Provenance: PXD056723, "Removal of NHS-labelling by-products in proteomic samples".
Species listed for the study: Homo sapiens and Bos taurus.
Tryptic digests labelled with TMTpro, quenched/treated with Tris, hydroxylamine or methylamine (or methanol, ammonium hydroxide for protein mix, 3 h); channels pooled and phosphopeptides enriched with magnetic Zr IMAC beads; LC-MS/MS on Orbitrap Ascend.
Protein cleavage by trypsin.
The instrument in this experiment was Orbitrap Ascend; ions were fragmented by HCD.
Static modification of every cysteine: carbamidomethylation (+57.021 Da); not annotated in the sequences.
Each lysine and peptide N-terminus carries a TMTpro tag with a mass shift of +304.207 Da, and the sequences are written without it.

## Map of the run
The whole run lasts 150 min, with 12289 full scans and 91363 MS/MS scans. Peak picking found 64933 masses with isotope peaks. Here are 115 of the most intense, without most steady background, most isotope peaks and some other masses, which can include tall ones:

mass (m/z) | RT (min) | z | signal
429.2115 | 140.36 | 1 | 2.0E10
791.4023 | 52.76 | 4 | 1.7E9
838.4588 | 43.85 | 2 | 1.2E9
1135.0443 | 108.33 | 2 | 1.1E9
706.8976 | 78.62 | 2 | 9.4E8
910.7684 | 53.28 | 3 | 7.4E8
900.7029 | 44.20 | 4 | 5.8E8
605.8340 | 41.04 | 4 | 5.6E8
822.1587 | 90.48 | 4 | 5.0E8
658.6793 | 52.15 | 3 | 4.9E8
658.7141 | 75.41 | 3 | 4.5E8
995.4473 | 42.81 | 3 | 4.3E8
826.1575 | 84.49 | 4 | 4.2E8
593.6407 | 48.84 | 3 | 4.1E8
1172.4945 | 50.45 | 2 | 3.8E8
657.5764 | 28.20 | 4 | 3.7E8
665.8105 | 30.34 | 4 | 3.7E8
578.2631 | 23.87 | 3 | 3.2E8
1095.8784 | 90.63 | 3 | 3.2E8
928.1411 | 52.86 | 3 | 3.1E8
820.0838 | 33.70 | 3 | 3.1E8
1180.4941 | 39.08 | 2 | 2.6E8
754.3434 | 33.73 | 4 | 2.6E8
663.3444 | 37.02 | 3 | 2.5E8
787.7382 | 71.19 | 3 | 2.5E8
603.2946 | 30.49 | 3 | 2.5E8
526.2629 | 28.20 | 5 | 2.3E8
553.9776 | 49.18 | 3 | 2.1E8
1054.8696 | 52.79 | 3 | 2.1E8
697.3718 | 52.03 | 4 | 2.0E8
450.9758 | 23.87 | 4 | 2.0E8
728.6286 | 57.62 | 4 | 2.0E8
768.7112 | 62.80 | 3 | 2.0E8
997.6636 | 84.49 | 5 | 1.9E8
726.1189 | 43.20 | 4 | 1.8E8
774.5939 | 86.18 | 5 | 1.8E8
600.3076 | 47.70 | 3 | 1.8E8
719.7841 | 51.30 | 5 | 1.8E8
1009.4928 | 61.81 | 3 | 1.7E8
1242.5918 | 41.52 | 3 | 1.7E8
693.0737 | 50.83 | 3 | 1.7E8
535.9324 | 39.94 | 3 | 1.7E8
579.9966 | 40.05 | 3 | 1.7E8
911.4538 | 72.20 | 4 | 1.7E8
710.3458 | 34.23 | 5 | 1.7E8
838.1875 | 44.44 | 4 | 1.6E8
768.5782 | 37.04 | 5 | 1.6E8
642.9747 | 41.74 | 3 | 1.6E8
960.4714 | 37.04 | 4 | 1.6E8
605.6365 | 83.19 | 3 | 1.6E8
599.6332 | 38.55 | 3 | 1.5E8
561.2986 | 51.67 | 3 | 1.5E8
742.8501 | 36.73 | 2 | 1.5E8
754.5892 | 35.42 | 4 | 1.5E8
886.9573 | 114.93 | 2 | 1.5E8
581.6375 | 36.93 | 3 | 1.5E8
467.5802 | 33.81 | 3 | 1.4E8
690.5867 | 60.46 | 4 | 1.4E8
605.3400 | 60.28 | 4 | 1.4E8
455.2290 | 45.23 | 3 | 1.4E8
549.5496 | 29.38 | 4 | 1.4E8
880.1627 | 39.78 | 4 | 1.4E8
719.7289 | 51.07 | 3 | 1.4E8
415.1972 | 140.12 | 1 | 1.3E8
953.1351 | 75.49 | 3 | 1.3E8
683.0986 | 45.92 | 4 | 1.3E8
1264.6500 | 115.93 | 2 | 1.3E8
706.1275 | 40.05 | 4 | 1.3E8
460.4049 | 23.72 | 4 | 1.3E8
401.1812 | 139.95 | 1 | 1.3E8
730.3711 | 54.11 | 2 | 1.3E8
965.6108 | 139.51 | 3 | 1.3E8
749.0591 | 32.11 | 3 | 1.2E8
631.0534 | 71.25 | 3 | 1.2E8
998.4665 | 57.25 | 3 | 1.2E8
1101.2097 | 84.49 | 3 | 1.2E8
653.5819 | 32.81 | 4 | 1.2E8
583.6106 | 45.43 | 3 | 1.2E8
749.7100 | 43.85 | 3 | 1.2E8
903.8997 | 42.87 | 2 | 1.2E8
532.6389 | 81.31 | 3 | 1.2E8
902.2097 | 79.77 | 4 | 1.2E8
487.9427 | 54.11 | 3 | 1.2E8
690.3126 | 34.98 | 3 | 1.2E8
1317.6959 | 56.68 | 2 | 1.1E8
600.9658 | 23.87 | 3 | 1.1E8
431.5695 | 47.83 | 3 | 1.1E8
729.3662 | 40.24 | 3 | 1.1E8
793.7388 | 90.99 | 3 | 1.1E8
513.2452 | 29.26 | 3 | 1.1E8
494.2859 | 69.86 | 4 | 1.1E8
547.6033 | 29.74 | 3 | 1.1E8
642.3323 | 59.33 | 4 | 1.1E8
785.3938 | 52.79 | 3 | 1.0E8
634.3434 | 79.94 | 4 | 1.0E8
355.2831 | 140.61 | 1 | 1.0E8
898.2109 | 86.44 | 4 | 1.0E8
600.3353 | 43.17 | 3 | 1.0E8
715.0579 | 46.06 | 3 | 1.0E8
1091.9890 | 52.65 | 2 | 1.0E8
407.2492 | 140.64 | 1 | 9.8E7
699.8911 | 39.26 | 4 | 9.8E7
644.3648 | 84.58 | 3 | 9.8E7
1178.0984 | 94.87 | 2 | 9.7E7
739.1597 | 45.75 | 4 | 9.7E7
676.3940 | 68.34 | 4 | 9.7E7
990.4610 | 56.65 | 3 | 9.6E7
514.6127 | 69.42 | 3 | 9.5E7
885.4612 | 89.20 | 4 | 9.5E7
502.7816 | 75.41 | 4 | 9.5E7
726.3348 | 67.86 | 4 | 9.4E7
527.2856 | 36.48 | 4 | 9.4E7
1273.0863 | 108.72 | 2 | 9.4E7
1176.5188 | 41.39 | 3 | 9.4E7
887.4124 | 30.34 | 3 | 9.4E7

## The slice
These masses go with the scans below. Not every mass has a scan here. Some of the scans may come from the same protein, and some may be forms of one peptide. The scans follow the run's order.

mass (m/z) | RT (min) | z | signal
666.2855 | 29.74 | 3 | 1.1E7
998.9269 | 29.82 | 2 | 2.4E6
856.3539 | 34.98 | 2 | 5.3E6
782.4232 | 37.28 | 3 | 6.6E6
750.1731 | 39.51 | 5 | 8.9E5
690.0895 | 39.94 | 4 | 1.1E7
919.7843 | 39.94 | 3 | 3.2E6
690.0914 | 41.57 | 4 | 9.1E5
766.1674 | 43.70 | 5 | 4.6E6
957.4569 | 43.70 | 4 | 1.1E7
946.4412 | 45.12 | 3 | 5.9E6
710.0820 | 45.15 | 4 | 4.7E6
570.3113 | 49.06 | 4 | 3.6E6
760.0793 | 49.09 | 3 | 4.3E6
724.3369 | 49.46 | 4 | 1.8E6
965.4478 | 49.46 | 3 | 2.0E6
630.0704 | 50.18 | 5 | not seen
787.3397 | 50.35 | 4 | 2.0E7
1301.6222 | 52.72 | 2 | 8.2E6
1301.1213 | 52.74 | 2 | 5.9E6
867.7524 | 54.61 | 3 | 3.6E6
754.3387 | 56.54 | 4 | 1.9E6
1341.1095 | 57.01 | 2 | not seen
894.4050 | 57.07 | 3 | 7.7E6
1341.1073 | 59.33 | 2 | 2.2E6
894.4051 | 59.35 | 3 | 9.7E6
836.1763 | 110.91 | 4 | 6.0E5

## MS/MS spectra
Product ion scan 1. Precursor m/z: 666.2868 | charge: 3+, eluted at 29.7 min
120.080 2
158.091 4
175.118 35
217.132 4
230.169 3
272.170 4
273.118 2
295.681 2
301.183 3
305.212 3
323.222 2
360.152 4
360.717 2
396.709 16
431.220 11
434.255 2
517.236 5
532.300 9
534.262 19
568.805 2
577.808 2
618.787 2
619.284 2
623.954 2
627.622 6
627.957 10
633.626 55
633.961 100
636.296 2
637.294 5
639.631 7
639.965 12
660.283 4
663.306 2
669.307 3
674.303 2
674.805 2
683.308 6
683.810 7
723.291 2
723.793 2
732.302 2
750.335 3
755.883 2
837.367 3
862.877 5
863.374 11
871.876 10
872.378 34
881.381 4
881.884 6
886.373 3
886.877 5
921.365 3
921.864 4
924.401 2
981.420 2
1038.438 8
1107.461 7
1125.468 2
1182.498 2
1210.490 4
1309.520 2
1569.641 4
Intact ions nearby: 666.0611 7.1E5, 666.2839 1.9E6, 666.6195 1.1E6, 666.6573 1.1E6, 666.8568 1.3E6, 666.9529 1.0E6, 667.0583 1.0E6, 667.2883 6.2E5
Plausible peptides: {"ERSDS[+79.9663]GGSSSEPFDR": "very likely", "ERS[+79.9663]DSGGSSSEPFDR": "long shot"}
Same sequence; the site is what is uncertain.
Protein: Protein PRRC2A (PRRC2A, P48634)
Annotation, assuming the first: 175.118 -> y1, 534.262 -> y4, 663.306 -> y5, 750.335 -> y6, 837.367 -> y7, 924.401 -> y8, 981.420 -> y9, 1038.438 -> y10, 434.255 -> b1, 295.681 -> b2^2, 396.709 -> b4^2, 732.302 -> b11^2, 158.091 -> y1-17, 273.118 -> y2-17, 517.236 -> y4-17, 1107.461 -> y11-98, 1309.520 -> y13-98, 431.220 -> b5-98^2, 618.787 -> b10-98^2, 683.308 -> b11-98^2, 723.291 -> b11-18^2, 862.877 -> b14-98^2, 633.626 -> precursor-98^3, 660.283 -> precursor-18^3, 360.152 -> int(PFD), 120.080 -> immonium F, 305.212 -> intact tag, 619.284 -> b10-98^2 isotope, 633.961 -> precursor-98^3 isotope, 683.810 -> b11-98^2 isotope, 723.793 -> b11-18^2 isotope, 863.374 -> b14-98^2 isotope

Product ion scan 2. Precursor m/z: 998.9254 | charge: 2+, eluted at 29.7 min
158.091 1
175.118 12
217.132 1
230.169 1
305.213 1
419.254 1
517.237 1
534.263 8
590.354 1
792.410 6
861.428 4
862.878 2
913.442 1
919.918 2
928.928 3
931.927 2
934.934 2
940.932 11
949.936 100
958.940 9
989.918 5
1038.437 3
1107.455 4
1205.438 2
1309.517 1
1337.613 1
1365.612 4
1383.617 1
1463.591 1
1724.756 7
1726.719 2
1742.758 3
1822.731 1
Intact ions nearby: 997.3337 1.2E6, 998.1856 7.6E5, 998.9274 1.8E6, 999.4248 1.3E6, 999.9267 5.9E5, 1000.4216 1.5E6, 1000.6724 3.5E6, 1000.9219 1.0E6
Same neutral mass as scan 1, in a different charge state and at about the same time. Recurring here: scan 1's y1, y4 and y10.
Plausible peptides: {"ERSDS[+79.9663]GGSSSEPFDR": "likely"}
Protein: Protein PRRC2A (PRRC2A, P48634), if the peptide is right
Annotation: 175.118 -> y1, 534.263 -> y4, 1038.437 -> y10, 1205.438 -> y11, 590.354 -> b2, 792.410 -> b4, 1463.591 -> b11, 1822.731 -> b14, 158.091 -> y1-17, 517.237 -> y4-17, 1107.455 -> y11-98, 1309.517 -> y13-98, 861.428 -> b5-98, 1365.612 -> b11-98, 1724.756 -> b14-98, 862.878 -> b14-98^2, 949.936 -> precursor-98^2, 989.918 -> precursor-18^2, 305.213 -> intact tag

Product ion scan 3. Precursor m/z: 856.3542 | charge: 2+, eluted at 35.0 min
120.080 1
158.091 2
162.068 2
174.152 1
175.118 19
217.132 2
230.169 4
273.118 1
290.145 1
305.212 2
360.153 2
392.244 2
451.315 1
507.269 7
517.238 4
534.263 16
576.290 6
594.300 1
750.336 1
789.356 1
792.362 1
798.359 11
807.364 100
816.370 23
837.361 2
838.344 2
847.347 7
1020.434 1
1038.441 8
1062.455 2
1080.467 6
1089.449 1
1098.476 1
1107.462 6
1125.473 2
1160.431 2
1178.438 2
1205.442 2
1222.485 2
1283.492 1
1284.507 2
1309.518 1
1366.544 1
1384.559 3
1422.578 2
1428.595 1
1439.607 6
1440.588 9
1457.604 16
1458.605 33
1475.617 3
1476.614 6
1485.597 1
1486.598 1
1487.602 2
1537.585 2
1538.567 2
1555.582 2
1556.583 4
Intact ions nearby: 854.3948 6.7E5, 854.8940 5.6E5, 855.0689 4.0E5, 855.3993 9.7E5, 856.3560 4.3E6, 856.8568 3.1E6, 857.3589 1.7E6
Compared with scan 1, the neutral mass is about 285.14 Da lighter. The peaks in common include that scan's y1, y4, y6, y7 and y10.
Plausible peptides: {"SDS[+79.9663]GGSSSEPFDR": "toss-up", "SDSGGS[+79.9663]SSEPFDR": "long shot"}
Same sequence; the site is what is uncertain.
Protein: Protein PRRC2A (PRRC2A, P48634)
Annotation, assuming the first: 175.118 -> y1, 290.145 -> y2, 534.263 -> y4, 750.336 -> y6, 837.361 -> y7, 1038.441 -> y10, 1205.442 -> y11, 392.244 -> b1, 507.269 -> b2, 1178.438 -> b9, 1422.578 -> b11, 1537.585 -> b12, 158.091 -> y1-17, 273.118 -> y2-17, 517.238 -> y4-17, 1020.434 -> y10-18, 1107.462 -> y11-98, 1222.485 -> y12-98, 576.290 -> b3-98, 1080.467 -> b9-98, 1160.431 -> b9-18, 1439.607 -> b12-98, 807.364 -> precursor-98^2, 847.347 -> precursor-18^2, 360.153 -> int(PFD), 120.080 -> immonium F, 305.212 -> intact tag

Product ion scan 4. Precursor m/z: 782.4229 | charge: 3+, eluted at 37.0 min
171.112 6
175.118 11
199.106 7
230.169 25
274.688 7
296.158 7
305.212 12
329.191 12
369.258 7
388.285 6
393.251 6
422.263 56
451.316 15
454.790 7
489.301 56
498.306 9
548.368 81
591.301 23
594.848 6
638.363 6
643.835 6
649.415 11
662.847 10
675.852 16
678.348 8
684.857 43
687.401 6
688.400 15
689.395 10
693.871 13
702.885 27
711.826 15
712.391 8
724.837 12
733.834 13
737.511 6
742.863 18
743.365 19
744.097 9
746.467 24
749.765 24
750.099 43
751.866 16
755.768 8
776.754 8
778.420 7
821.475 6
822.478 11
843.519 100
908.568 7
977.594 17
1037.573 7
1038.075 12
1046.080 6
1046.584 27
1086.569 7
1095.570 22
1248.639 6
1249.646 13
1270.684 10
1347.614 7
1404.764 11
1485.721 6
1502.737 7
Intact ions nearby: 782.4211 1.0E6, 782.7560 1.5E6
Plausible peptides: {"KGNS[+79.9663]PNSEPPTPK": "near certain"}
Protein: Protein PRRC2A (PRRC2A, P48634)
Annotation: 451.316 -> y1, 548.368 -> y2, 274.688 -> y2^2, 649.415 -> y3, 746.467 -> y4, 843.519 -> y5, 422.263 -> y5^2, 1270.684 -> y9, 737.511 -> b1, 369.258 -> b1^2, 908.568 -> b3, 454.790 -> b3^2, 643.835 -> b6^2, 1502.737 -> b8, 751.866 -> b8^2, 977.594 -> b4-98, 489.301 -> b4-98^2, 594.848 -> b6-98^2, 638.363 -> b7-98^2, 678.348 -> b7-18^2, 1404.764 -> b8-98, 1485.721 -> b8-17, 702.885 -> b8-98^2, 742.863 -> b8-18^2, 743.365 -> b8-17^2, 749.765 -> precursor-98^3, 171.112 -> int(PT-28), 199.106 -> int(PT), 296.158 -> int(PPT), 305.212 -> intact tag, 750.099 -> precursor-98^3 isotope

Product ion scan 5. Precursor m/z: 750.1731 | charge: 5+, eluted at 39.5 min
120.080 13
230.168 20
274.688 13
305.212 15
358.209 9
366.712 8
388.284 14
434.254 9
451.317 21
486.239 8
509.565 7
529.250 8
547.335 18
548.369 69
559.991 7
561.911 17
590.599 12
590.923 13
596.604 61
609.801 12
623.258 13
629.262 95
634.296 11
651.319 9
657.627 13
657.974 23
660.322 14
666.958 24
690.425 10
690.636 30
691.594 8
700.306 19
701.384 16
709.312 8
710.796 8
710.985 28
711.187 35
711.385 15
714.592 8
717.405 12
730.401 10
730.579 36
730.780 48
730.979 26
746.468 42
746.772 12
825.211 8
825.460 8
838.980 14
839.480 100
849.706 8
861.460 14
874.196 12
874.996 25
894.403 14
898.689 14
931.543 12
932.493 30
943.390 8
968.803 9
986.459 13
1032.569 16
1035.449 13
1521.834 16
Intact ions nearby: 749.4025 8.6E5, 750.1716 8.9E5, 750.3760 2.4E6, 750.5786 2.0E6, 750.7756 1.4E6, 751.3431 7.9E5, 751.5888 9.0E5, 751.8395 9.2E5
Plausible peptides: {"QRGS[+79.9663]ETGSETHESDLAPSDKEAPTPK": "likely"}
Protein: Protein PRRC2A (PRRC2A, P48634), if the peptide is right
Annotation: 451.317 -> y1, 548.369 -> y2, 274.688 -> y2^2, 746.468 -> y4, 839.480 -> y10^2, 559.991 -> y10^3, 874.996 -> y11^2, 931.543 -> y12^2, 1032.569 -> y14^2, 709.312 -> b10^2, 561.911 -> b12^3, 590.923 -> b13^3, 943.390 -> b14^2, 629.262 -> b14^3, 666.958 -> b15^3, 1035.449 -> b16^2, 690.636 -> b16^3, 358.209 -> b4-98^2, 609.801 -> b9-98^2, 660.322 -> b10-98^2, 700.306 -> b10-18^2, 894.403 -> b14-98^2, 986.459 -> b16-98^2, 730.579 -> precursor-98^5, 746.772 -> precursor-17^5, 861.460 -> int(PSDKE), 932.493 -> int(PSDKEA), 305.212 -> intact tag, 730.780 -> precursor-98^5 isotope, 730.979 -> precursor-98^5 2nd isotope

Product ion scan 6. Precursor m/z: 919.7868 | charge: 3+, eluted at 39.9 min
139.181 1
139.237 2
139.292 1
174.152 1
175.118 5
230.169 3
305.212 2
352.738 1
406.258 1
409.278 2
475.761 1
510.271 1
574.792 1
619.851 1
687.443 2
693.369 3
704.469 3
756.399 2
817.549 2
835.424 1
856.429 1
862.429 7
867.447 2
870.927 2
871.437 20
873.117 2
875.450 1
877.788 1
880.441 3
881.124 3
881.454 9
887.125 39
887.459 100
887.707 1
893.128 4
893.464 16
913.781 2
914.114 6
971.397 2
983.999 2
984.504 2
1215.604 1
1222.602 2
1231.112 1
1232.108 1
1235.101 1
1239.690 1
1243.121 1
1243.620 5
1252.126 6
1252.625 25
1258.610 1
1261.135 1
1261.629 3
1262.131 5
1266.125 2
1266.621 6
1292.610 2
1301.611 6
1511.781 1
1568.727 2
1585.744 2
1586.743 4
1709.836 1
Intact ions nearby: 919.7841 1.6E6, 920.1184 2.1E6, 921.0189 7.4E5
Plausible peptides: {"TASETRS[+79.9663]EGSEYEEIPKR": "very likely"}
Protein: Protein PRRC2A (PRRC2A, P48634)
Annotation: 175.118 -> y1, 704.469 -> y3, 352.738 -> y3^2, 817.549 -> y4, 409.278 -> y4^2, 619.851 -> y7^2, 1511.781 -> y10, 756.399 -> y10^2, 406.258 -> b1, 693.369 -> b4, 475.761 -> b6^2, 687.443 -> y3-17, 1709.836 -> y12-98, 983.999 -> y14-98^2, 510.271 -> b7-98^2, 574.792 -> b8-98^2, 1243.121 -> b17-98^2, 887.125 -> precursor-98^3, 913.781 -> precursor-18^3, 914.114 -> precursor-17^3, 305.212 -> intact tag, 887.459 -> precursor-98^3 isotope, 984.504 -> y14-98^2 isotope

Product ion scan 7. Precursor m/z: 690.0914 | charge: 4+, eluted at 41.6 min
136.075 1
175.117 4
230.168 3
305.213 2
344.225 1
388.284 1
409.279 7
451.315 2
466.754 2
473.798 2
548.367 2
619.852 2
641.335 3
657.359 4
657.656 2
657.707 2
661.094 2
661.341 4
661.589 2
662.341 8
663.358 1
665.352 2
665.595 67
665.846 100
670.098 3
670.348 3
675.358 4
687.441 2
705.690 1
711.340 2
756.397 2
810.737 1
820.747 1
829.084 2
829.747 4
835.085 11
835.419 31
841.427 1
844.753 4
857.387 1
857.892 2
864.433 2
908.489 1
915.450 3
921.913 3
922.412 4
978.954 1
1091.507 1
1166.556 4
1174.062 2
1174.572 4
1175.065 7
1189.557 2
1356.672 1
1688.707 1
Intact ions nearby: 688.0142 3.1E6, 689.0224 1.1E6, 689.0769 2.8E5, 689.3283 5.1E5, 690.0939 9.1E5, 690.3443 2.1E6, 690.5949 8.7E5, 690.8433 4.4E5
Plausible peptides: {"T[+79.9663]ASETRSEGSEYEEIPKR": "toss-up", "TAS[+79.9663]ETRSEGSEYEEIPKR": "long shot", "TASET[+79.9663]RSEGSEYEEIPKR": "long shot"}
Same sequence; the site is what is uncertain.
Protein: Protein PRRC2A (PRRC2A, P48634)
Annotation, assuming the first: 175.117 -> y1, 409.279 -> y4^2, 473.798 -> y5^2, 619.852 -> y7^2, 756.397 -> y10^2, 864.433 -> y12^2, 662.341 -> y14^3, 687.441 -> y3-17, 344.225 -> y3-17^2, 675.358 -> b4-98, 466.754 -> b6-98^2, 711.340 -> b11-98^2, 857.387 -> b13-98^2, 921.913 -> b14-98^2, 665.595 -> precursor-98^4, 136.075 -> immonium Y, 305.213 -> intact tag, 665.846 -> precursor-98^4 isotope, 857.892 -> b13-98^2 isotope, 922.412 -> b14-98^2 isotope

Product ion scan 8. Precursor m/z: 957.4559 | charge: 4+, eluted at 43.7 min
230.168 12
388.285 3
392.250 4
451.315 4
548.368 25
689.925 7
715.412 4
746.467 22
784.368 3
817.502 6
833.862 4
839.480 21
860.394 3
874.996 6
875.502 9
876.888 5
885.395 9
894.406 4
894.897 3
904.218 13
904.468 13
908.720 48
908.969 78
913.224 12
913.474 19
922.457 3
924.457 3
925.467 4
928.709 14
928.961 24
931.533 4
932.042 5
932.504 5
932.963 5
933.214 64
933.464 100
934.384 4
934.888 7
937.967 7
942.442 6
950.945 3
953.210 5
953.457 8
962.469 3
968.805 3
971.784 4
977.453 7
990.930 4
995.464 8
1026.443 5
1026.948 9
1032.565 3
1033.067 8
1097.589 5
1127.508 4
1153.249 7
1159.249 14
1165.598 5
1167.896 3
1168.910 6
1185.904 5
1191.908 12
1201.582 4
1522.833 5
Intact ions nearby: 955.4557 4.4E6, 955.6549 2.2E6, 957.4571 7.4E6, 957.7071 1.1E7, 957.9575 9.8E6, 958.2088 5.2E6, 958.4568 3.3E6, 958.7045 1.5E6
Plausible peptides: {"QRGS[+79.9663]ETGS[+79.9663]ETHESDLAPSDKEAPTPK": "long shot", "QRGS[+79.9663]ETGSET[+79.9663]HESDLAPSDKEAPTPK": "long shot", "QRGS[+79.9663]ET[+79.9663]GSETHESDLAPSDKEAPTPK": "long shot", "QRGS[+79.9663]ETGSETHES[+79.9663]DLAPSDKEAPTPK": "long shot"}
Same sequence; the site is what is uncertain.
Protein: Protein PRRC2A (PRRC2A, P48634), if the peptide is right
Annotation, assuming the first: 451.315 -> y1, 548.368 -> y2, 746.467 -> y4, 817.502 -> y5, 689.925 -> y7^2, 839.480 -> y10^2, 874.996 -> y11^2, 931.533 -> y12^2, 1032.565 -> y14^2, 962.469 -> y21^3, 715.412 -> b4-98, 1026.443 -> b6-17, 934.384 -> b14-98^2, 990.930 -> b15-98^2, 932.963 -> precursor-98^4, 953.210 -> precursor-17^4, 875.502 -> y11^2 isotope, 932.042 -> y12^2 isotope, 934.888 -> b14-98^2 isotope, 953.457 -> precursor-17^4 isotope, 1033.067 -> y14^2 isotope

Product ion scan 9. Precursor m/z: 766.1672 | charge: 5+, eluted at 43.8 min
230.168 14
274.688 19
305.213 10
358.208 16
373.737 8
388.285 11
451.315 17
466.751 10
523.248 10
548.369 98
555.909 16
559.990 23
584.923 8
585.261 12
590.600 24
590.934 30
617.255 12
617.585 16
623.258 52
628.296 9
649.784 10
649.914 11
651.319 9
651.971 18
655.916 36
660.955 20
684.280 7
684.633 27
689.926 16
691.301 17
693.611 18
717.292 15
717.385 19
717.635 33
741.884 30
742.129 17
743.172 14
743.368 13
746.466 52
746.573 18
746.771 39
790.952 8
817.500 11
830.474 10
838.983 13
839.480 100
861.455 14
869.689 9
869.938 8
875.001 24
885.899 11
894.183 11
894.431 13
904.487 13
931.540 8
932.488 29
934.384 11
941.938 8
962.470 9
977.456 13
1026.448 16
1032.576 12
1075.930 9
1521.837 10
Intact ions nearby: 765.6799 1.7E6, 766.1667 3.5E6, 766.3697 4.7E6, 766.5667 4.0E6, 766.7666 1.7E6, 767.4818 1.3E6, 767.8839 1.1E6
Plausible peptides: {"QRGS[+79.9663]ETGS[+79.9663]ETHESDLAPSDKEAPTPK": "likely", "QRGS[+79.9663]ET[+79.9663]GSETHESDLAPSDKEAPTPK": "long shot", "QRGSET[+79.9663]GS[+79.9663]ETHESDLAPSDKEAPTPK": "long shot"}
Same sequence; the site is what is uncertain.
Protein: Protein PRRC2A (PRRC2A, P48634)
Annotation, assuming the first: 451.315 -> y1, 548.369 -> y2, 274.688 -> y2^2, 746.466 -> y4, 373.737 -> y4^2, 817.500 -> y5, 689.926 -> y7^2, 790.952 -> y9^2, 839.480 -> y10^2, 559.990 -> y10^3, 875.001 -> y11^2, 931.540 -> y12^2, 1032.576 -> y14^2, 962.470 -> y21^3, 655.916 -> b14^3, 693.611 -> b15^3, 717.292 -> b16^3, 830.474 -> y10-18^2, 358.208 -> b4-98^2, 1026.448 -> b6-17, 585.261 -> b8-98^2, 649.784 -> b9-98^2, 934.384 -> b14-98^2, 746.573 -> precursor-98^5, 861.455 -> int(PSDKE), 932.488 -> int(PSDKEA), 305.213 -> intact tag, 746.771 -> precursor-98^5 isotope

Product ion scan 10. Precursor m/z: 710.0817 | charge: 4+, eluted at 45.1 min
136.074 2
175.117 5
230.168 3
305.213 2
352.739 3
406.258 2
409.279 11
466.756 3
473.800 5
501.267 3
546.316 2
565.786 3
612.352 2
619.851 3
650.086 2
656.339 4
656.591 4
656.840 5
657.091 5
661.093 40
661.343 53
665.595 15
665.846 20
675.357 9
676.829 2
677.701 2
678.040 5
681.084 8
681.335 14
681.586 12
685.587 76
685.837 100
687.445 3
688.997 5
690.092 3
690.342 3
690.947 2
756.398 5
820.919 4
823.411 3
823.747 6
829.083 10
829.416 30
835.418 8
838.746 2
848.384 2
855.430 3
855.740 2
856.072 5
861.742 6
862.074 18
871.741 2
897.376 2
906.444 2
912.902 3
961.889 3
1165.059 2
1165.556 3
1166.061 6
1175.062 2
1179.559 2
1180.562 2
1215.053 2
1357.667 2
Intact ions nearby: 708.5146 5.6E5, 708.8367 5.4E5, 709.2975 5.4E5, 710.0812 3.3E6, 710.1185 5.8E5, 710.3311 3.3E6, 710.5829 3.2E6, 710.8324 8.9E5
Relative to scan 6, the neutral mass is about 79.96 Da heavier. Recurring here: scan 6's b1, y1, y3^2, y4^2, y7^2 and y10^2.
Plausible peptides: {"TAS[+79.9663]ETRS[+79.9663]EGSEYEEIPKR": "very likely", "TASET[+79.9663]RS[+79.9663]EGSEYEEIPKR": "long shot"}
Same sequence; the site is what is uncertain.
Protein: Protein PRRC2A (PRRC2A, P48634)
Annotation, assuming the first: 175.117 -> y1, 352.739 -> y3^2, 409.279 -> y4^2, 473.800 -> y5^2, 619.851 -> y7^2, 756.398 -> y10^2, 820.919 -> y11^2, 688.997 -> y14^3, 406.258 -> b1, 687.445 -> y3-17, 855.430 -> y12-98^2, 546.316 -> b3-98, 675.357 -> b4-98, 466.756 -> b6-98^2, 897.376 -> b13-98^2, 961.889 -> b14-98^2, 685.587 -> precursor-98^4, 136.074 -> immonium Y, 305.213 -> intact tag, 685.837 -> precursor-98^4 isotope

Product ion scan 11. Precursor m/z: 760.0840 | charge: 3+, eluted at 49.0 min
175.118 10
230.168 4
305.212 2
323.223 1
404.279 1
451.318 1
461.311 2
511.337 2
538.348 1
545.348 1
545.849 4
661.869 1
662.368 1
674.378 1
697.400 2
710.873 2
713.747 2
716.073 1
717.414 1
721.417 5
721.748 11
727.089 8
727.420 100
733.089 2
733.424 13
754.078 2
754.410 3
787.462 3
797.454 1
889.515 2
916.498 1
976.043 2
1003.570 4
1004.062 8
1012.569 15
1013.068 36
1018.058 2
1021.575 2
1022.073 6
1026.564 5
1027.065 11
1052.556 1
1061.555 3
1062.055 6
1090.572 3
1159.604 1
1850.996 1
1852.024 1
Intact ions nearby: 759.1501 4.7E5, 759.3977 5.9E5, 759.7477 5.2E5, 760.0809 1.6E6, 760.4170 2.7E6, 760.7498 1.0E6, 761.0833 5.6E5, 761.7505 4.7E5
Plausible peptides: {"RKQS[+79.9663]SSEISLAVER": "near certain"}
Protein: Protein PRRC2A (PRRC2A, P48634)
Annotation: 175.118 -> y1, 674.378 -> y6, 787.462 -> y7, 916.498 -> y8, 1090.572 -> y10, 461.311 -> b1, 511.337 -> b3^2, 1052.556 -> b13^2, 545.849 -> b4-98^2, 697.400 -> b7-98^2, 797.454 -> b9-98^2, 889.515 -> b11-98^2, 1003.570 -> b13-98^2, 727.420 -> precursor-98^3, 754.078 -> precursor-18^3, 754.410 -> precursor-17^3, 305.212 -> intact tag

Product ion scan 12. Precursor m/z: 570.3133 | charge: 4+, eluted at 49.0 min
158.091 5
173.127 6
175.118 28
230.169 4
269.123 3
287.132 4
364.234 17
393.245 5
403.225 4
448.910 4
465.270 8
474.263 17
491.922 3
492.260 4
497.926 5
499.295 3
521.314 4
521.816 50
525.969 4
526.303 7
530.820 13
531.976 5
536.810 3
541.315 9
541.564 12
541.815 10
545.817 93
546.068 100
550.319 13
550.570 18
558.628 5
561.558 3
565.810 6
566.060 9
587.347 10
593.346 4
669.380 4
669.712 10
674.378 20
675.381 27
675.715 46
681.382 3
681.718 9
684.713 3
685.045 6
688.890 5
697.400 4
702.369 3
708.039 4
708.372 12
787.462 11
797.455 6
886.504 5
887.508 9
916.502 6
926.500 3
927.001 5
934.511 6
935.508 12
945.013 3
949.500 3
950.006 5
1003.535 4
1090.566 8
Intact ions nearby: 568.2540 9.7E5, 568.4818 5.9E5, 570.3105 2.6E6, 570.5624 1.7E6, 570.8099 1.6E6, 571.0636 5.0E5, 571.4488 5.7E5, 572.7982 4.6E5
The same neutral mass as scan 11, in a different charge state and at about the same time. Shared peaks include that scan's y1, y6, y7, y8 and y10.
Plausible peptides: {"RKQS[+79.9663]SSEISLAVER": "very likely", "RKQSS[+79.9663]SEISLAVER": "long shot"}
Same sequence; the site is what is uncertain.
Protein: Protein PRRC2A (PRRC2A, P48634)
Annotation, assuming the first: 175.118 -> y1, 403.225 -> y3, 474.263 -> y4, 587.347 -> y5, 674.378 -> y6, 787.462 -> y7, 916.502 -> y8, 1003.535 -> y9, 1090.566 -> y10, 497.926 -> b7^3, 158.091 -> y1-17, 287.132 -> y2-17, 697.400 -> b7-98^2, 797.455 -> b9-98^2, 545.817 -> precursor-98^4, 565.810 -> precursor-18^4, 566.060 -> precursor-17^4, 546.068 -> precursor-98^4 isotope

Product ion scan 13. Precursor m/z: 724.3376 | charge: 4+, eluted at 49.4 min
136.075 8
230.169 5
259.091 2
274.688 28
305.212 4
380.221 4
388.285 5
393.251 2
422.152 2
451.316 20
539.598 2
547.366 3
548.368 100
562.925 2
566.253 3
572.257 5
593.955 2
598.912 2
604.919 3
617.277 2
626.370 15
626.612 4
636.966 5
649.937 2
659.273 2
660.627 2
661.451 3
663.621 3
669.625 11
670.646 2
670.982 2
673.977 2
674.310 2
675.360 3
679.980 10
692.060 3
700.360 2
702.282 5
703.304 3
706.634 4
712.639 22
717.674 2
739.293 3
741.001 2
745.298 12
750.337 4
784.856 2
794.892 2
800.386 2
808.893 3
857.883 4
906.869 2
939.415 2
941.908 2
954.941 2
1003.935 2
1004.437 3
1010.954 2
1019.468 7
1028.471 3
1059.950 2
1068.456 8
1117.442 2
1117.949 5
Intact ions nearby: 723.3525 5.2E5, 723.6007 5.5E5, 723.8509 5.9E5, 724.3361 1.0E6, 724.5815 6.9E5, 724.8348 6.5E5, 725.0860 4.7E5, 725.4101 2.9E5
Plausible peptides: {"GRTAS[+79.9663]ETRS[+79.9663]EGSEYEEIPK": "toss-up", "GRTAS[+79.9663]ETRSEGS[+79.9663]EYEEIPK": "long shot", "GRTAS[+79.9663]ET[+79.9663]RSEGSEYEEIPK": "long shot", "GRT[+79.9663]ASETRS[+79.9663]EGSEYEEIPK": "long shot"}
Same sequence; the site is what is uncertain.
Protein: Protein PRRC2A (PRRC2A, P48634), if the peptide is right
Annotation, assuming the first: 451.316 -> y1, 548.368 -> y2, 274.688 -> y2^2, 661.451 -> y3, 954.941 -> y13^2, 636.966 -> y13^3, 1019.468 -> y14^2, 679.980 -> y14^3, 906.869 -> b13^2, 604.919 -> b13^3, 659.273 -> b14^3, 702.282 -> b15^3, 1117.442 -> b16^2, 745.298 -> b16^3, 1010.954 -> y14-17^2, 380.221 -> b5-98^2, 857.883 -> b13-98^2, 939.415 -> b14-98^2, 1003.935 -> b15-98^2, 1068.456 -> b16-98^2, 259.091 -> int(EE), 422.152 -> int(EYE), 136.075 -> immonium Y, 305.212 -> intact tag, 1004.437 -> b15-98^2 isotope, 1117.949 -> b16^2 isotope

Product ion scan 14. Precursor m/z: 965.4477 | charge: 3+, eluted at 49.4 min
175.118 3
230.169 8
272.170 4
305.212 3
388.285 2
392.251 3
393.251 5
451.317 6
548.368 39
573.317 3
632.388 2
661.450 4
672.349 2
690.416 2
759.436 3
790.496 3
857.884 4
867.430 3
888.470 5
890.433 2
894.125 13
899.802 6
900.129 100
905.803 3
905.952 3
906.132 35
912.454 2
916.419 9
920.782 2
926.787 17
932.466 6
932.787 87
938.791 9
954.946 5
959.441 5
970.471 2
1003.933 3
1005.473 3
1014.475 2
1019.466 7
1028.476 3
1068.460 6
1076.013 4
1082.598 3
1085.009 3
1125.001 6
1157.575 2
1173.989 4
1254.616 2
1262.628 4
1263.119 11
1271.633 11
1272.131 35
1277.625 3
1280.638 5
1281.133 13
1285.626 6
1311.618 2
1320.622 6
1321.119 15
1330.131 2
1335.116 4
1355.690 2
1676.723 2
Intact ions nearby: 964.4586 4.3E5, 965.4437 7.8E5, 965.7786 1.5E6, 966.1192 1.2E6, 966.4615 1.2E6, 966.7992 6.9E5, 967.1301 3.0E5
Plausible peptides: {"GRTAS[+79.9663]ETRS[+79.9663]EGSEYEEIPK": "very likely", "GRTAS[+79.9663]ETRSEGS[+79.9663]EYEEIPK": "long shot"}
Same sequence; the site is what is uncertain.
Protein: Protein PRRC2A (PRRC2A, P48634)
Annotation, assuming the first: 451.317 -> y1, 548.368 -> y2, 661.450 -> y3, 790.496 -> y4, 1082.598 -> y6, 1355.690 -> y9, 954.946 -> y13^2, 1019.466 -> y14^2, 690.416 -> b4, 1173.989 -> b17^2, 905.952 -> y13-98^2, 970.471 -> y14-98^2, 759.436 -> b5-98, 888.470 -> b6-98, 573.317 -> b8-98^2, 857.884 -> b13-98^2, 1003.933 -> b15-98^2, 1068.460 -> b16-98^2, 1125.001 -> b17-98^2, 932.787 -> precursor-98^3, 959.441 -> precursor-18^3, 305.212 -> intact tag

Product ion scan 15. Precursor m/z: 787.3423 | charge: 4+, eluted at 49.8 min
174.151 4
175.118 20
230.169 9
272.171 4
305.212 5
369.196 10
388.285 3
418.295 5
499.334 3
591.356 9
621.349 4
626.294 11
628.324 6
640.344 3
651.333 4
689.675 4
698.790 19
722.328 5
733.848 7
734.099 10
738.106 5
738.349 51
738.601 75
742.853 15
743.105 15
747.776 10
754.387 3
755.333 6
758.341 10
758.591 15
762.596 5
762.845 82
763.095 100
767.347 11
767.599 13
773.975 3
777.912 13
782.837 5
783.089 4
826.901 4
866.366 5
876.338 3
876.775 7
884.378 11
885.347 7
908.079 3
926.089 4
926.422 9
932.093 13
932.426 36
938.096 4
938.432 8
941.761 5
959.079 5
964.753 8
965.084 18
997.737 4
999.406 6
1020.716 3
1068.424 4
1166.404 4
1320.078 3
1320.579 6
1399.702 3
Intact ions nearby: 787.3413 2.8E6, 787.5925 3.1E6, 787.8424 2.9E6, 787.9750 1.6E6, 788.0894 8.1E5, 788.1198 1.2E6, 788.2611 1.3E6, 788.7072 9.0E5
Plausible peptides: {"LKFS[+79.9663]DEEDGRDS[+79.9663]DEEGAEGHR": "near certain"}
Protein: Protein PRRC2A (PRRC2A, P48634)
Annotation: 175.118 -> y1, 369.196 -> y3, 626.294 -> y6, 755.333 -> y7, 884.378 -> y8, 999.406 -> y9, 1166.404 -> y10, 747.776 -> y13^2, 418.295 -> b1, 499.334 -> b3^2, 640.344 -> b5^2, 826.901 -> b8^2, 866.366 -> y8-18, 1068.424 -> y10-98, 698.790 -> y13-98^2, 885.347 -> y16-98^2, 591.356 -> b5-98^2, 777.912 -> b8-98^2, 762.845 -> precursor-98^4, 782.837 -> precursor-18^4, 783.089 -> precursor-17^4, 305.212 -> intact tag, 763.095 -> precursor-98^4 isotope

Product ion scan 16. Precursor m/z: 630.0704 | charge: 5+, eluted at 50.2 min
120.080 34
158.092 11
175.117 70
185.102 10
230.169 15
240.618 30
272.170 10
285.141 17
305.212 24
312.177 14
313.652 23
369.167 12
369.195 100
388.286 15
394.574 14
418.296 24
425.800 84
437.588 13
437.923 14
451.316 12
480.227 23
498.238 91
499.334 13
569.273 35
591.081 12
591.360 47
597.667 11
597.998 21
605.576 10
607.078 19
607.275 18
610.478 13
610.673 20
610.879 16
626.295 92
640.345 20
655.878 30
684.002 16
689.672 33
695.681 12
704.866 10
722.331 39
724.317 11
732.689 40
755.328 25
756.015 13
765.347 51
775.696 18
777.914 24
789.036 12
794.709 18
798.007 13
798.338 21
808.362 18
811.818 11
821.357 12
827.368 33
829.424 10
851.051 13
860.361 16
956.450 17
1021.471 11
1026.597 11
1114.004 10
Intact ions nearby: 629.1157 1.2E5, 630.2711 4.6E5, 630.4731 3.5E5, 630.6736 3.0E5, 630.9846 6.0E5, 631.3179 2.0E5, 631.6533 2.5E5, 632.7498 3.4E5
Same neutral mass as scan 15, at another charge and at about the same time. Shared peaks include scan 15's b1, b3^2, b5^2, y1, y3 and y6.
Plausible peptides: {"LKFS[+79.9663]DEEDGRDS[+79.9663]DEEGAEGHR": "near certain"}
Protein: Protein PRRC2A (PRRC2A, P48634)
Annotation: 175.117 -> y1, 312.177 -> y2, 369.195 -> y3, 185.102 -> y3^2, 498.238 -> y4, 569.273 -> y5, 285.141 -> y5^2, 626.295 -> y6, 313.652 -> y6^2, 418.296 -> b1, 425.800 -> b2^2, 499.334 -> b3^2, 640.345 -> b5^2, 704.866 -> b6^2, 798.007 -> b14^3, 158.092 -> y1-17, 480.227 -> y4-18, 240.618 -> y4-18^2, 369.167 -> y7-18^2, 591.360 -> b5-98^2, 655.878 -> b6-98^2, 777.914 -> b8-98^2, 610.478 -> precursor-98^5, 120.080 -> immonium F, 305.212 -> intact tag, 610.673 -> precursor-98^5 isotope, 610.879 -> precursor-98^5 2nd isotope, 798.338 -> b14^3 isotope

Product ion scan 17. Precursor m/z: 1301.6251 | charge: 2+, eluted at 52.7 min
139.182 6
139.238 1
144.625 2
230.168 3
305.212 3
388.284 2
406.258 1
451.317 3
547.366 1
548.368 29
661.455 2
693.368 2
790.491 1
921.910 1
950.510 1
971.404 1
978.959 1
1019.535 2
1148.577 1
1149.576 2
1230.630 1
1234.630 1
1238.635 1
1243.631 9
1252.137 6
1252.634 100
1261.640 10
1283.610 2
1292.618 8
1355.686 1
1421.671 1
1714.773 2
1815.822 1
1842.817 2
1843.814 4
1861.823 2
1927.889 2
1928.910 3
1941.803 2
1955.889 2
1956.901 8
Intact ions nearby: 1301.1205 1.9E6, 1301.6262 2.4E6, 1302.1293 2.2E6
Plausible peptides: {"TASETRS[+79.9663]EGSEYEEIPK picked at isotope +1": "very likely"}
Protein: Protein PRRC2A (PRRC2A, P48634)
Annotation: 451.317 -> y1, 548.368 -> y2, 661.455 -> y3, 790.491 -> y4, 1355.686 -> y9, 406.258 -> b1, 693.368 -> b4, 950.510 -> b6, 1019.535 -> b7-98, 1148.577 -> b8-98, 1421.671 -> b11-98, 1842.817 -> b14-98, 921.910 -> b14-98^2, 1955.889 -> b15-98, 1252.137 -> precursor-98^2, 1292.618 -> precursor-17^2, 305.212 -> intact tag, 1149.576 -> b8-98 isotope, 1252.634 -> precursor-98^2 isotope, 1843.814 -> b14-98 isotope, 1956.901 -> b15-98 isotope

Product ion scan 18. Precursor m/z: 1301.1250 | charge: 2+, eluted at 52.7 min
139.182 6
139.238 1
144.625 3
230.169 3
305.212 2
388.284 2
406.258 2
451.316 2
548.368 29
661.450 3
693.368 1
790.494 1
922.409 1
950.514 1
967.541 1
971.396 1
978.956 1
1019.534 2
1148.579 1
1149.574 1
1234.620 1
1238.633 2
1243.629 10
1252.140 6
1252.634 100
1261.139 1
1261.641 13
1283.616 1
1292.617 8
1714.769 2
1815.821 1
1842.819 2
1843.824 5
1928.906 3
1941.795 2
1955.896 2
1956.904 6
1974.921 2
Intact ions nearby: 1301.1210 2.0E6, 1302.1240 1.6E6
Relative to scan 6, this peptide measures about 156.10 Da lighter. Shared peaks include that scan's b1 and b4. Shifted by that mass: scan 6's y3 to 548.368 (y2 here), y4 to 661.450 (y3 here).
Plausible peptides: {"TASETRS[+79.9663]EGSEYEEIPK": "toss-up", "TASETRSEGS[+79.9663]EYEEIPK": "toss-up"}
Same sequence; the site is what is uncertain.
Protein: Protein PRRC2A (PRRC2A, P48634)
Annotation, assuming the first: 451.316 -> y1, 548.368 -> y2, 661.450 -> y3, 790.494 -> y4, 406.258 -> b1, 693.368 -> b4, 950.514 -> b6, 1019.534 -> b7-98, 1148.579 -> b8-98, 1842.819 -> b14-98, 1955.896 -> b15-98, 1252.140 -> precursor-98^2, 1292.617 -> precursor-17^2, 305.212 -> intact tag, 1149.574 -> b8-98 isotope

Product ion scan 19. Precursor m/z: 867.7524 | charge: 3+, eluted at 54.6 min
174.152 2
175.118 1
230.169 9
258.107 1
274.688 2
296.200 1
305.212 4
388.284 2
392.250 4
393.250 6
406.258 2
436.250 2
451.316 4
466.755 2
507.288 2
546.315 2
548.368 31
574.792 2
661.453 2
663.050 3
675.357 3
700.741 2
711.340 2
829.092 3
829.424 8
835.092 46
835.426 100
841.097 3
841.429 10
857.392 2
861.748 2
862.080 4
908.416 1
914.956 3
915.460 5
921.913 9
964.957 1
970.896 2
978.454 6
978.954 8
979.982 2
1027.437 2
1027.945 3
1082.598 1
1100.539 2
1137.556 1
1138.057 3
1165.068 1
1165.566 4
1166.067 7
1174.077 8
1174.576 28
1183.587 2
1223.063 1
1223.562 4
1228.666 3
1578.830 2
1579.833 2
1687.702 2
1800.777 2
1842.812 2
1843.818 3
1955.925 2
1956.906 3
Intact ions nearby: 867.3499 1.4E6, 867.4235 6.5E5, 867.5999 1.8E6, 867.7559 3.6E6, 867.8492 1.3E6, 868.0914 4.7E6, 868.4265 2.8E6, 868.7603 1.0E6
Relative to scan 6, the neutral mass is about 156.10 Da lighter. Shared peaks include that scan's b1. Moved by the same mass, divided by the ion's charge: that scan's y3 to 548.368 (y2 here), y3^2 to 274.688 (y2^2 here), y4 to 661.453 (y3 here).
Plausible peptides: {"TAS[+79.9663]ETRSEGSEYEEIPK": "very likely"}
Protein: Protein PRRC2A (PRRC2A, P48634)
Annotation: 451.316 -> y1, 548.368 -> y2, 274.688 -> y2^2, 661.453 -> y3, 1082.598 -> y6, 914.956 -> y13^2, 406.258 -> b1, 970.896 -> b14^2, 1027.437 -> b15^2, 546.315 -> b3-98, 675.357 -> b4-98, 466.755 -> b6-98^2, 574.792 -> b8-98^2, 711.340 -> b11-98^2, 857.392 -> b13-98^2, 1842.812 -> b14-98, 921.913 -> b14-98^2, 1955.925 -> b15-98, 978.454 -> b15-98^2, 835.092 -> precursor-98^3, 861.748 -> precursor-18^3, 862.080 -> precursor-17^3, 305.212 -> intact tag, 835.426 -> precursor-98^3 isotope, 915.460 -> y13^2 isotope, 978.954 -> b15-98^2 isotope, 1027.945 -> b15^2 isotope, 1843.818 -> b14-98 isotope

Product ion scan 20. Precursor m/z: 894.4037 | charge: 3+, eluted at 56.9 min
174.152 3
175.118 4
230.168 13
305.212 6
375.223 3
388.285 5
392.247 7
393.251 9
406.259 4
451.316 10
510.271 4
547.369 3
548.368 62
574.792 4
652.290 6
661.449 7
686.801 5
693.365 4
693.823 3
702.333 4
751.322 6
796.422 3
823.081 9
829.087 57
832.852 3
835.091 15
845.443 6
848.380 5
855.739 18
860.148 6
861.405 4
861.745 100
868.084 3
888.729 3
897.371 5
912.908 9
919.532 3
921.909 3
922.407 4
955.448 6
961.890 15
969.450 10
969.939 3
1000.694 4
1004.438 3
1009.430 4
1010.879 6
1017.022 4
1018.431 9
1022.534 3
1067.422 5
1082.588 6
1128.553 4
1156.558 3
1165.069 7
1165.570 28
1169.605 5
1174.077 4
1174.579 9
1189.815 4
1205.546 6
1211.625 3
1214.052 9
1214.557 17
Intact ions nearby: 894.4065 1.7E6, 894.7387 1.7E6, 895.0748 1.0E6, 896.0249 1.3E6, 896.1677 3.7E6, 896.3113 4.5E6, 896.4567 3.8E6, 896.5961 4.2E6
Compared with scan 19, this peptide measures about 79.95 Da heavier. Shared peaks include that scan's b1, y1, y2, y3 and y6. Shifted by that mass, divided by the ion's charge: scan 19's b14^2 to 1010.879, b15^2 to 1067.422.
Plausible peptides: {"TASETRS[+79.9663]EGS[+79.9663]EYEEIPK": "likely", "TASET[+79.9663]RSEGS[+79.9663]EYEEIPK": "long shot"}
Same sequence; the site is what is uncertain.
Protein: Protein PRRC2A (PRRC2A, P48634)
Annotation, assuming the first: 451.316 -> y1, 548.368 -> y2, 661.449 -> y3, 919.532 -> y5, 1082.588 -> y6, 1211.625 -> y7, 406.259 -> b1, 693.365 -> b4, 652.290 -> b9^2, 1010.879 -> b14^2, 1067.422 -> b15^2, 510.271 -> b7-98^2, 574.792 -> b8-98^2, 686.801 -> b10-98^2, 751.322 -> b11-98^2, 832.852 -> b12-98^2, 897.371 -> b13-98^2, 961.890 -> b14-98^2, 1018.431 -> b15-98^2, 861.745 -> precursor-98^3, 888.729 -> precursor-17^3, 305.212 -> intact tag

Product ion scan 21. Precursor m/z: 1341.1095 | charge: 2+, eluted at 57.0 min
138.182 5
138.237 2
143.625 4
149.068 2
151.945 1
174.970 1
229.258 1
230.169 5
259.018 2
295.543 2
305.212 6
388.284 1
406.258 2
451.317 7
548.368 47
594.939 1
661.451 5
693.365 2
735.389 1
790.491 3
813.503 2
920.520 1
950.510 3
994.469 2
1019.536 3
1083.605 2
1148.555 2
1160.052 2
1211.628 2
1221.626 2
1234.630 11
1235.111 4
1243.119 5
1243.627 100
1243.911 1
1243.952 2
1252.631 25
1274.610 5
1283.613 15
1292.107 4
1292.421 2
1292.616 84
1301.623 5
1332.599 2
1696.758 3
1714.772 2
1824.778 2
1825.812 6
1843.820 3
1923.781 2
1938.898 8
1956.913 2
Against scan 19, the neutral mass is about 79.97 Da heavier. Recurring here: that scan's b1, y1, y2 and y3.
Plausible peptides: {"TASETRS[+79.9663]EGS[+79.9663]EYEEIPK": "very likely"}
Protein: Protein PRRC2A (PRRC2A, P48634)
Annotation: 451.317 -> y1, 548.368 -> y2, 661.451 -> y3, 790.491 -> y4, 1211.628 -> y7, 406.258 -> b1, 693.365 -> b4, 950.510 -> b6, 1019.536 -> b7-98, 1292.107 -> precursor-98^2, 1332.599 -> precursor-17^2, 305.212 -> intact tag

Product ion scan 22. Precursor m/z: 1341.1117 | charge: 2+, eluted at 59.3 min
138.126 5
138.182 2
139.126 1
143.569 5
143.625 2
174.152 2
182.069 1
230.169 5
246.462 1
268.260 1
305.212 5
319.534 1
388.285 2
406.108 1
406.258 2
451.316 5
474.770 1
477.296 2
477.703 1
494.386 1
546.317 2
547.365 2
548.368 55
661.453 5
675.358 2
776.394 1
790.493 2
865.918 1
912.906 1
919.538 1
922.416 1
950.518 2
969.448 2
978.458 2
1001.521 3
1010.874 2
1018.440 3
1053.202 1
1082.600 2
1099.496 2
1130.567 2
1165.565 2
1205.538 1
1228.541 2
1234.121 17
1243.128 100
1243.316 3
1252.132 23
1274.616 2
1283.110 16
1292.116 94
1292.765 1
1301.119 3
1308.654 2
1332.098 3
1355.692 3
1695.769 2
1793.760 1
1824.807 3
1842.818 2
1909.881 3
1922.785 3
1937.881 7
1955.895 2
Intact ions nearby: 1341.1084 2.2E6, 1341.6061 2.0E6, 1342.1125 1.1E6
The same precursor as scan 21, but 2 min later. A modification may sit on another residue here, which would move the fragments between the two sites. The peaks in common include that scan's b1, y1, y2, y3 and y4.
Plausible peptides: {"TAS[+79.9663]ETRS[+79.9663]EGSEYEEIPK": "very likely", "TAS[+79.9663]ET[+79.9663]RSEGSEYEEIPK": "long shot", "TASET[+79.9663]RS[+79.9663]EGSEYEEIPK": "long shot"}
Same sequence; the site is what is uncertain.
Protein: Protein PRRC2A (PRRC2A, P48634)
Annotation, assuming the first: 451.316 -> y1, 548.368 -> y2, 661.453 -> y3, 790.493 -> y4, 919.538 -> y5, 1082.600 -> y6, 1355.692 -> y9, 406.258 -> b1, 477.296 -> b2, 1010.874 -> b14^2, 546.317 -> b3-98, 675.358 -> b4-98, 1099.496 -> b7-98, 1228.541 -> b8-98, 1922.785 -> b14-98, 1018.440 -> b15-98^2, 1292.116 -> precursor-98^2, 1332.098 -> precursor-18^2, 305.212 -> intact tag

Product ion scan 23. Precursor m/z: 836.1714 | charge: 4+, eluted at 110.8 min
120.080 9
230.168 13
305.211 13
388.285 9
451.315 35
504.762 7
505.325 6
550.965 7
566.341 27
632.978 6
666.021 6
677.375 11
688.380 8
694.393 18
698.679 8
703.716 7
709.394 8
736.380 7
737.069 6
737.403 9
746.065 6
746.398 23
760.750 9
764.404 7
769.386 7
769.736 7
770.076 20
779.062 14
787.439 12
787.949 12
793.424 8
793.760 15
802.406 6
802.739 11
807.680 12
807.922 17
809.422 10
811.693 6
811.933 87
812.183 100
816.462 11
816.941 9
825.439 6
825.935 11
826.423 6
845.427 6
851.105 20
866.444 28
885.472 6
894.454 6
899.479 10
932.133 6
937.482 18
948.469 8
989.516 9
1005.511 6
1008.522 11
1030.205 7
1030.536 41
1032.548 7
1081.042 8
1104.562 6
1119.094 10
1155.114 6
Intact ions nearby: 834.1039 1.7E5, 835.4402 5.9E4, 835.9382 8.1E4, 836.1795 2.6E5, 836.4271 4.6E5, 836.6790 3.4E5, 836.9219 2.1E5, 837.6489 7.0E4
Plausible peptides: {"AS[+79.9663]SLLSRFSREEFPTLQAAGDQDK": "toss-up", "ASS[+79.9663]LLSRFSREEFPTLQAAGDQDK": "long shot", "ASSLLS[+79.9663]RFSREEFPTLQAAGDQDK": "long shot"}
Same sequence; the site is what is uncertain.
Protein: Protein PRRC2A (PRRC2A, P48634)
Annotation, assuming the first: 451.315 -> y1, 566.341 -> y2, 694.393 -> y3, 809.422 -> y4, 866.444 -> y5, 937.482 -> y6, 1008.522 -> y7, 504.762 -> y7^2, 802.406 -> b18^3, 677.375 -> y3-17, 736.380 -> b10-18^2, 825.439 -> b12-98^2, 120.080 -> immonium F, 305.211 -> intact tag, 802.739 -> b18^3 isotope, 825.935 -> b12-98^2 isotope

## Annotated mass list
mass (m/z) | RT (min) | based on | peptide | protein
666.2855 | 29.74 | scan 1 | ERSDS[+79.9663]GGSSSEPFDR (site uncertain) | PRRC2A
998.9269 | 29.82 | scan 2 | ERSDS[+79.9663]GGSSSEPFDR (uncertain) | PRRC2A, if the peptide is right
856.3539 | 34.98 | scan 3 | SDS[+79.9663]GGSSSEPFDR (site uncertain) | PRRC2A
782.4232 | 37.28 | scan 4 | KGNS[+79.9663]PNSEPPTPK | PRRC2A
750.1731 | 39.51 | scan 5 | QRGS[+79.9663]ETGSETHESDLAPSDKEAPTPK (uncertain) | PRRC2A, if the peptide is right
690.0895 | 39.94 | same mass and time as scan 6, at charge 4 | TASETRS[+79.9663]EGSEYEEIPKR | PRRC2A
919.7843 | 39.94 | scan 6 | TASETRS[+79.9663]EGSEYEEIPKR | PRRC2A
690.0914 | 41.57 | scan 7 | T[+79.9663]ASETRSEGSEYEEIPKR (site uncertain) | PRRC2A
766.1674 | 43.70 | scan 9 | QRGS[+79.9663]ETGS[+79.9663]ETHESDLAPSDKEAPTPK (site uncertain) | PRRC2A
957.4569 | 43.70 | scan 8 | QRGS[+79.9663]ETGS[+79.9663]ETHESDLAPSDKEAPTPK (only a guess) | PRRC2A, if the peptide is right
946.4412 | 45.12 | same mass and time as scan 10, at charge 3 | TAS[+79.9663]ETRS[+79.9663]EGSEYEEIPKR (site uncertain) | PRRC2A
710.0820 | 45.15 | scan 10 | TAS[+79.9663]ETRS[+79.9663]EGSEYEEIPKR (site uncertain) | PRRC2A
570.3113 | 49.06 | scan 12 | RKQS[+79.9663]SSEISLAVER (site uncertain) | PRRC2A
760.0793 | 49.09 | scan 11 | RKQS[+79.9663]SSEISLAVER | PRRC2A
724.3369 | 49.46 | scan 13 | GRTAS[+79.9663]ETRS[+79.9663]EGSEYEEIPK (only a guess) | PRRC2A, if the peptide is right
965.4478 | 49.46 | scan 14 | GRTAS[+79.9663]ETRS[+79.9663]EGSEYEEIPK (site uncertain) | PRRC2A
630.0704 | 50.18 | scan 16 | LKFS[+79.9663]DEEDGRDS[+79.9663]DEEGAEGHR | PRRC2A
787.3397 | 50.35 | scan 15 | LKFS[+79.9663]DEEDGRDS[+79.9663]DEEGAEGHR | PRRC2A
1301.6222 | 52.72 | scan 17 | TASETRS[+79.9663]EGSEYEEIPK picked at isotope +1 | PRRC2A
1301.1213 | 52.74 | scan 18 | TASETRS[+79.9663]EGSEYEEIPK (site uncertain) | PRRC2A
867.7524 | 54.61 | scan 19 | TAS[+79.9663]ETRSEGSEYEEIPK | PRRC2A
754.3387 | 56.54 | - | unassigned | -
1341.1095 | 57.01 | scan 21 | TASETRS[+79.9663]EGS[+79.9663]EYEEIPK | PRRC2A
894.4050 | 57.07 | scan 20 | TASETRS[+79.9663]EGS[+79.9663]EYEEIPK (site uncertain) | PRRC2A
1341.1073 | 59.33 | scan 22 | TAS[+79.9663]ETRS[+79.9663]EGSEYEEIPK (site uncertain) | PRRC2A
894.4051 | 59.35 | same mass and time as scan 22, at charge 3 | TAS[+79.9663]ETRS[+79.9663]EGSEYEEIPK (site uncertain) | PRRC2A
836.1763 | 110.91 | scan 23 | AS[+79.9663]SLLSRFSREEFPTLQAAGDQDK (site uncertain) | PRRC2A

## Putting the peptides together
- Scans 1, 3, 4, 6, 7, 9, 10, 11, 12, 14, 15, 16, 17, 18, 19, 20, 21, 22 and 23: 10 peptides of Protein PRRC2A (PRRC2A, P48634). These scans cover residues 158-181, 339-359, 377-389, 453-466, 757-771, 1081-1100 and 1103-1128 of its 2157 residues. Scans 2, 5, 8 and 13 may belong here too.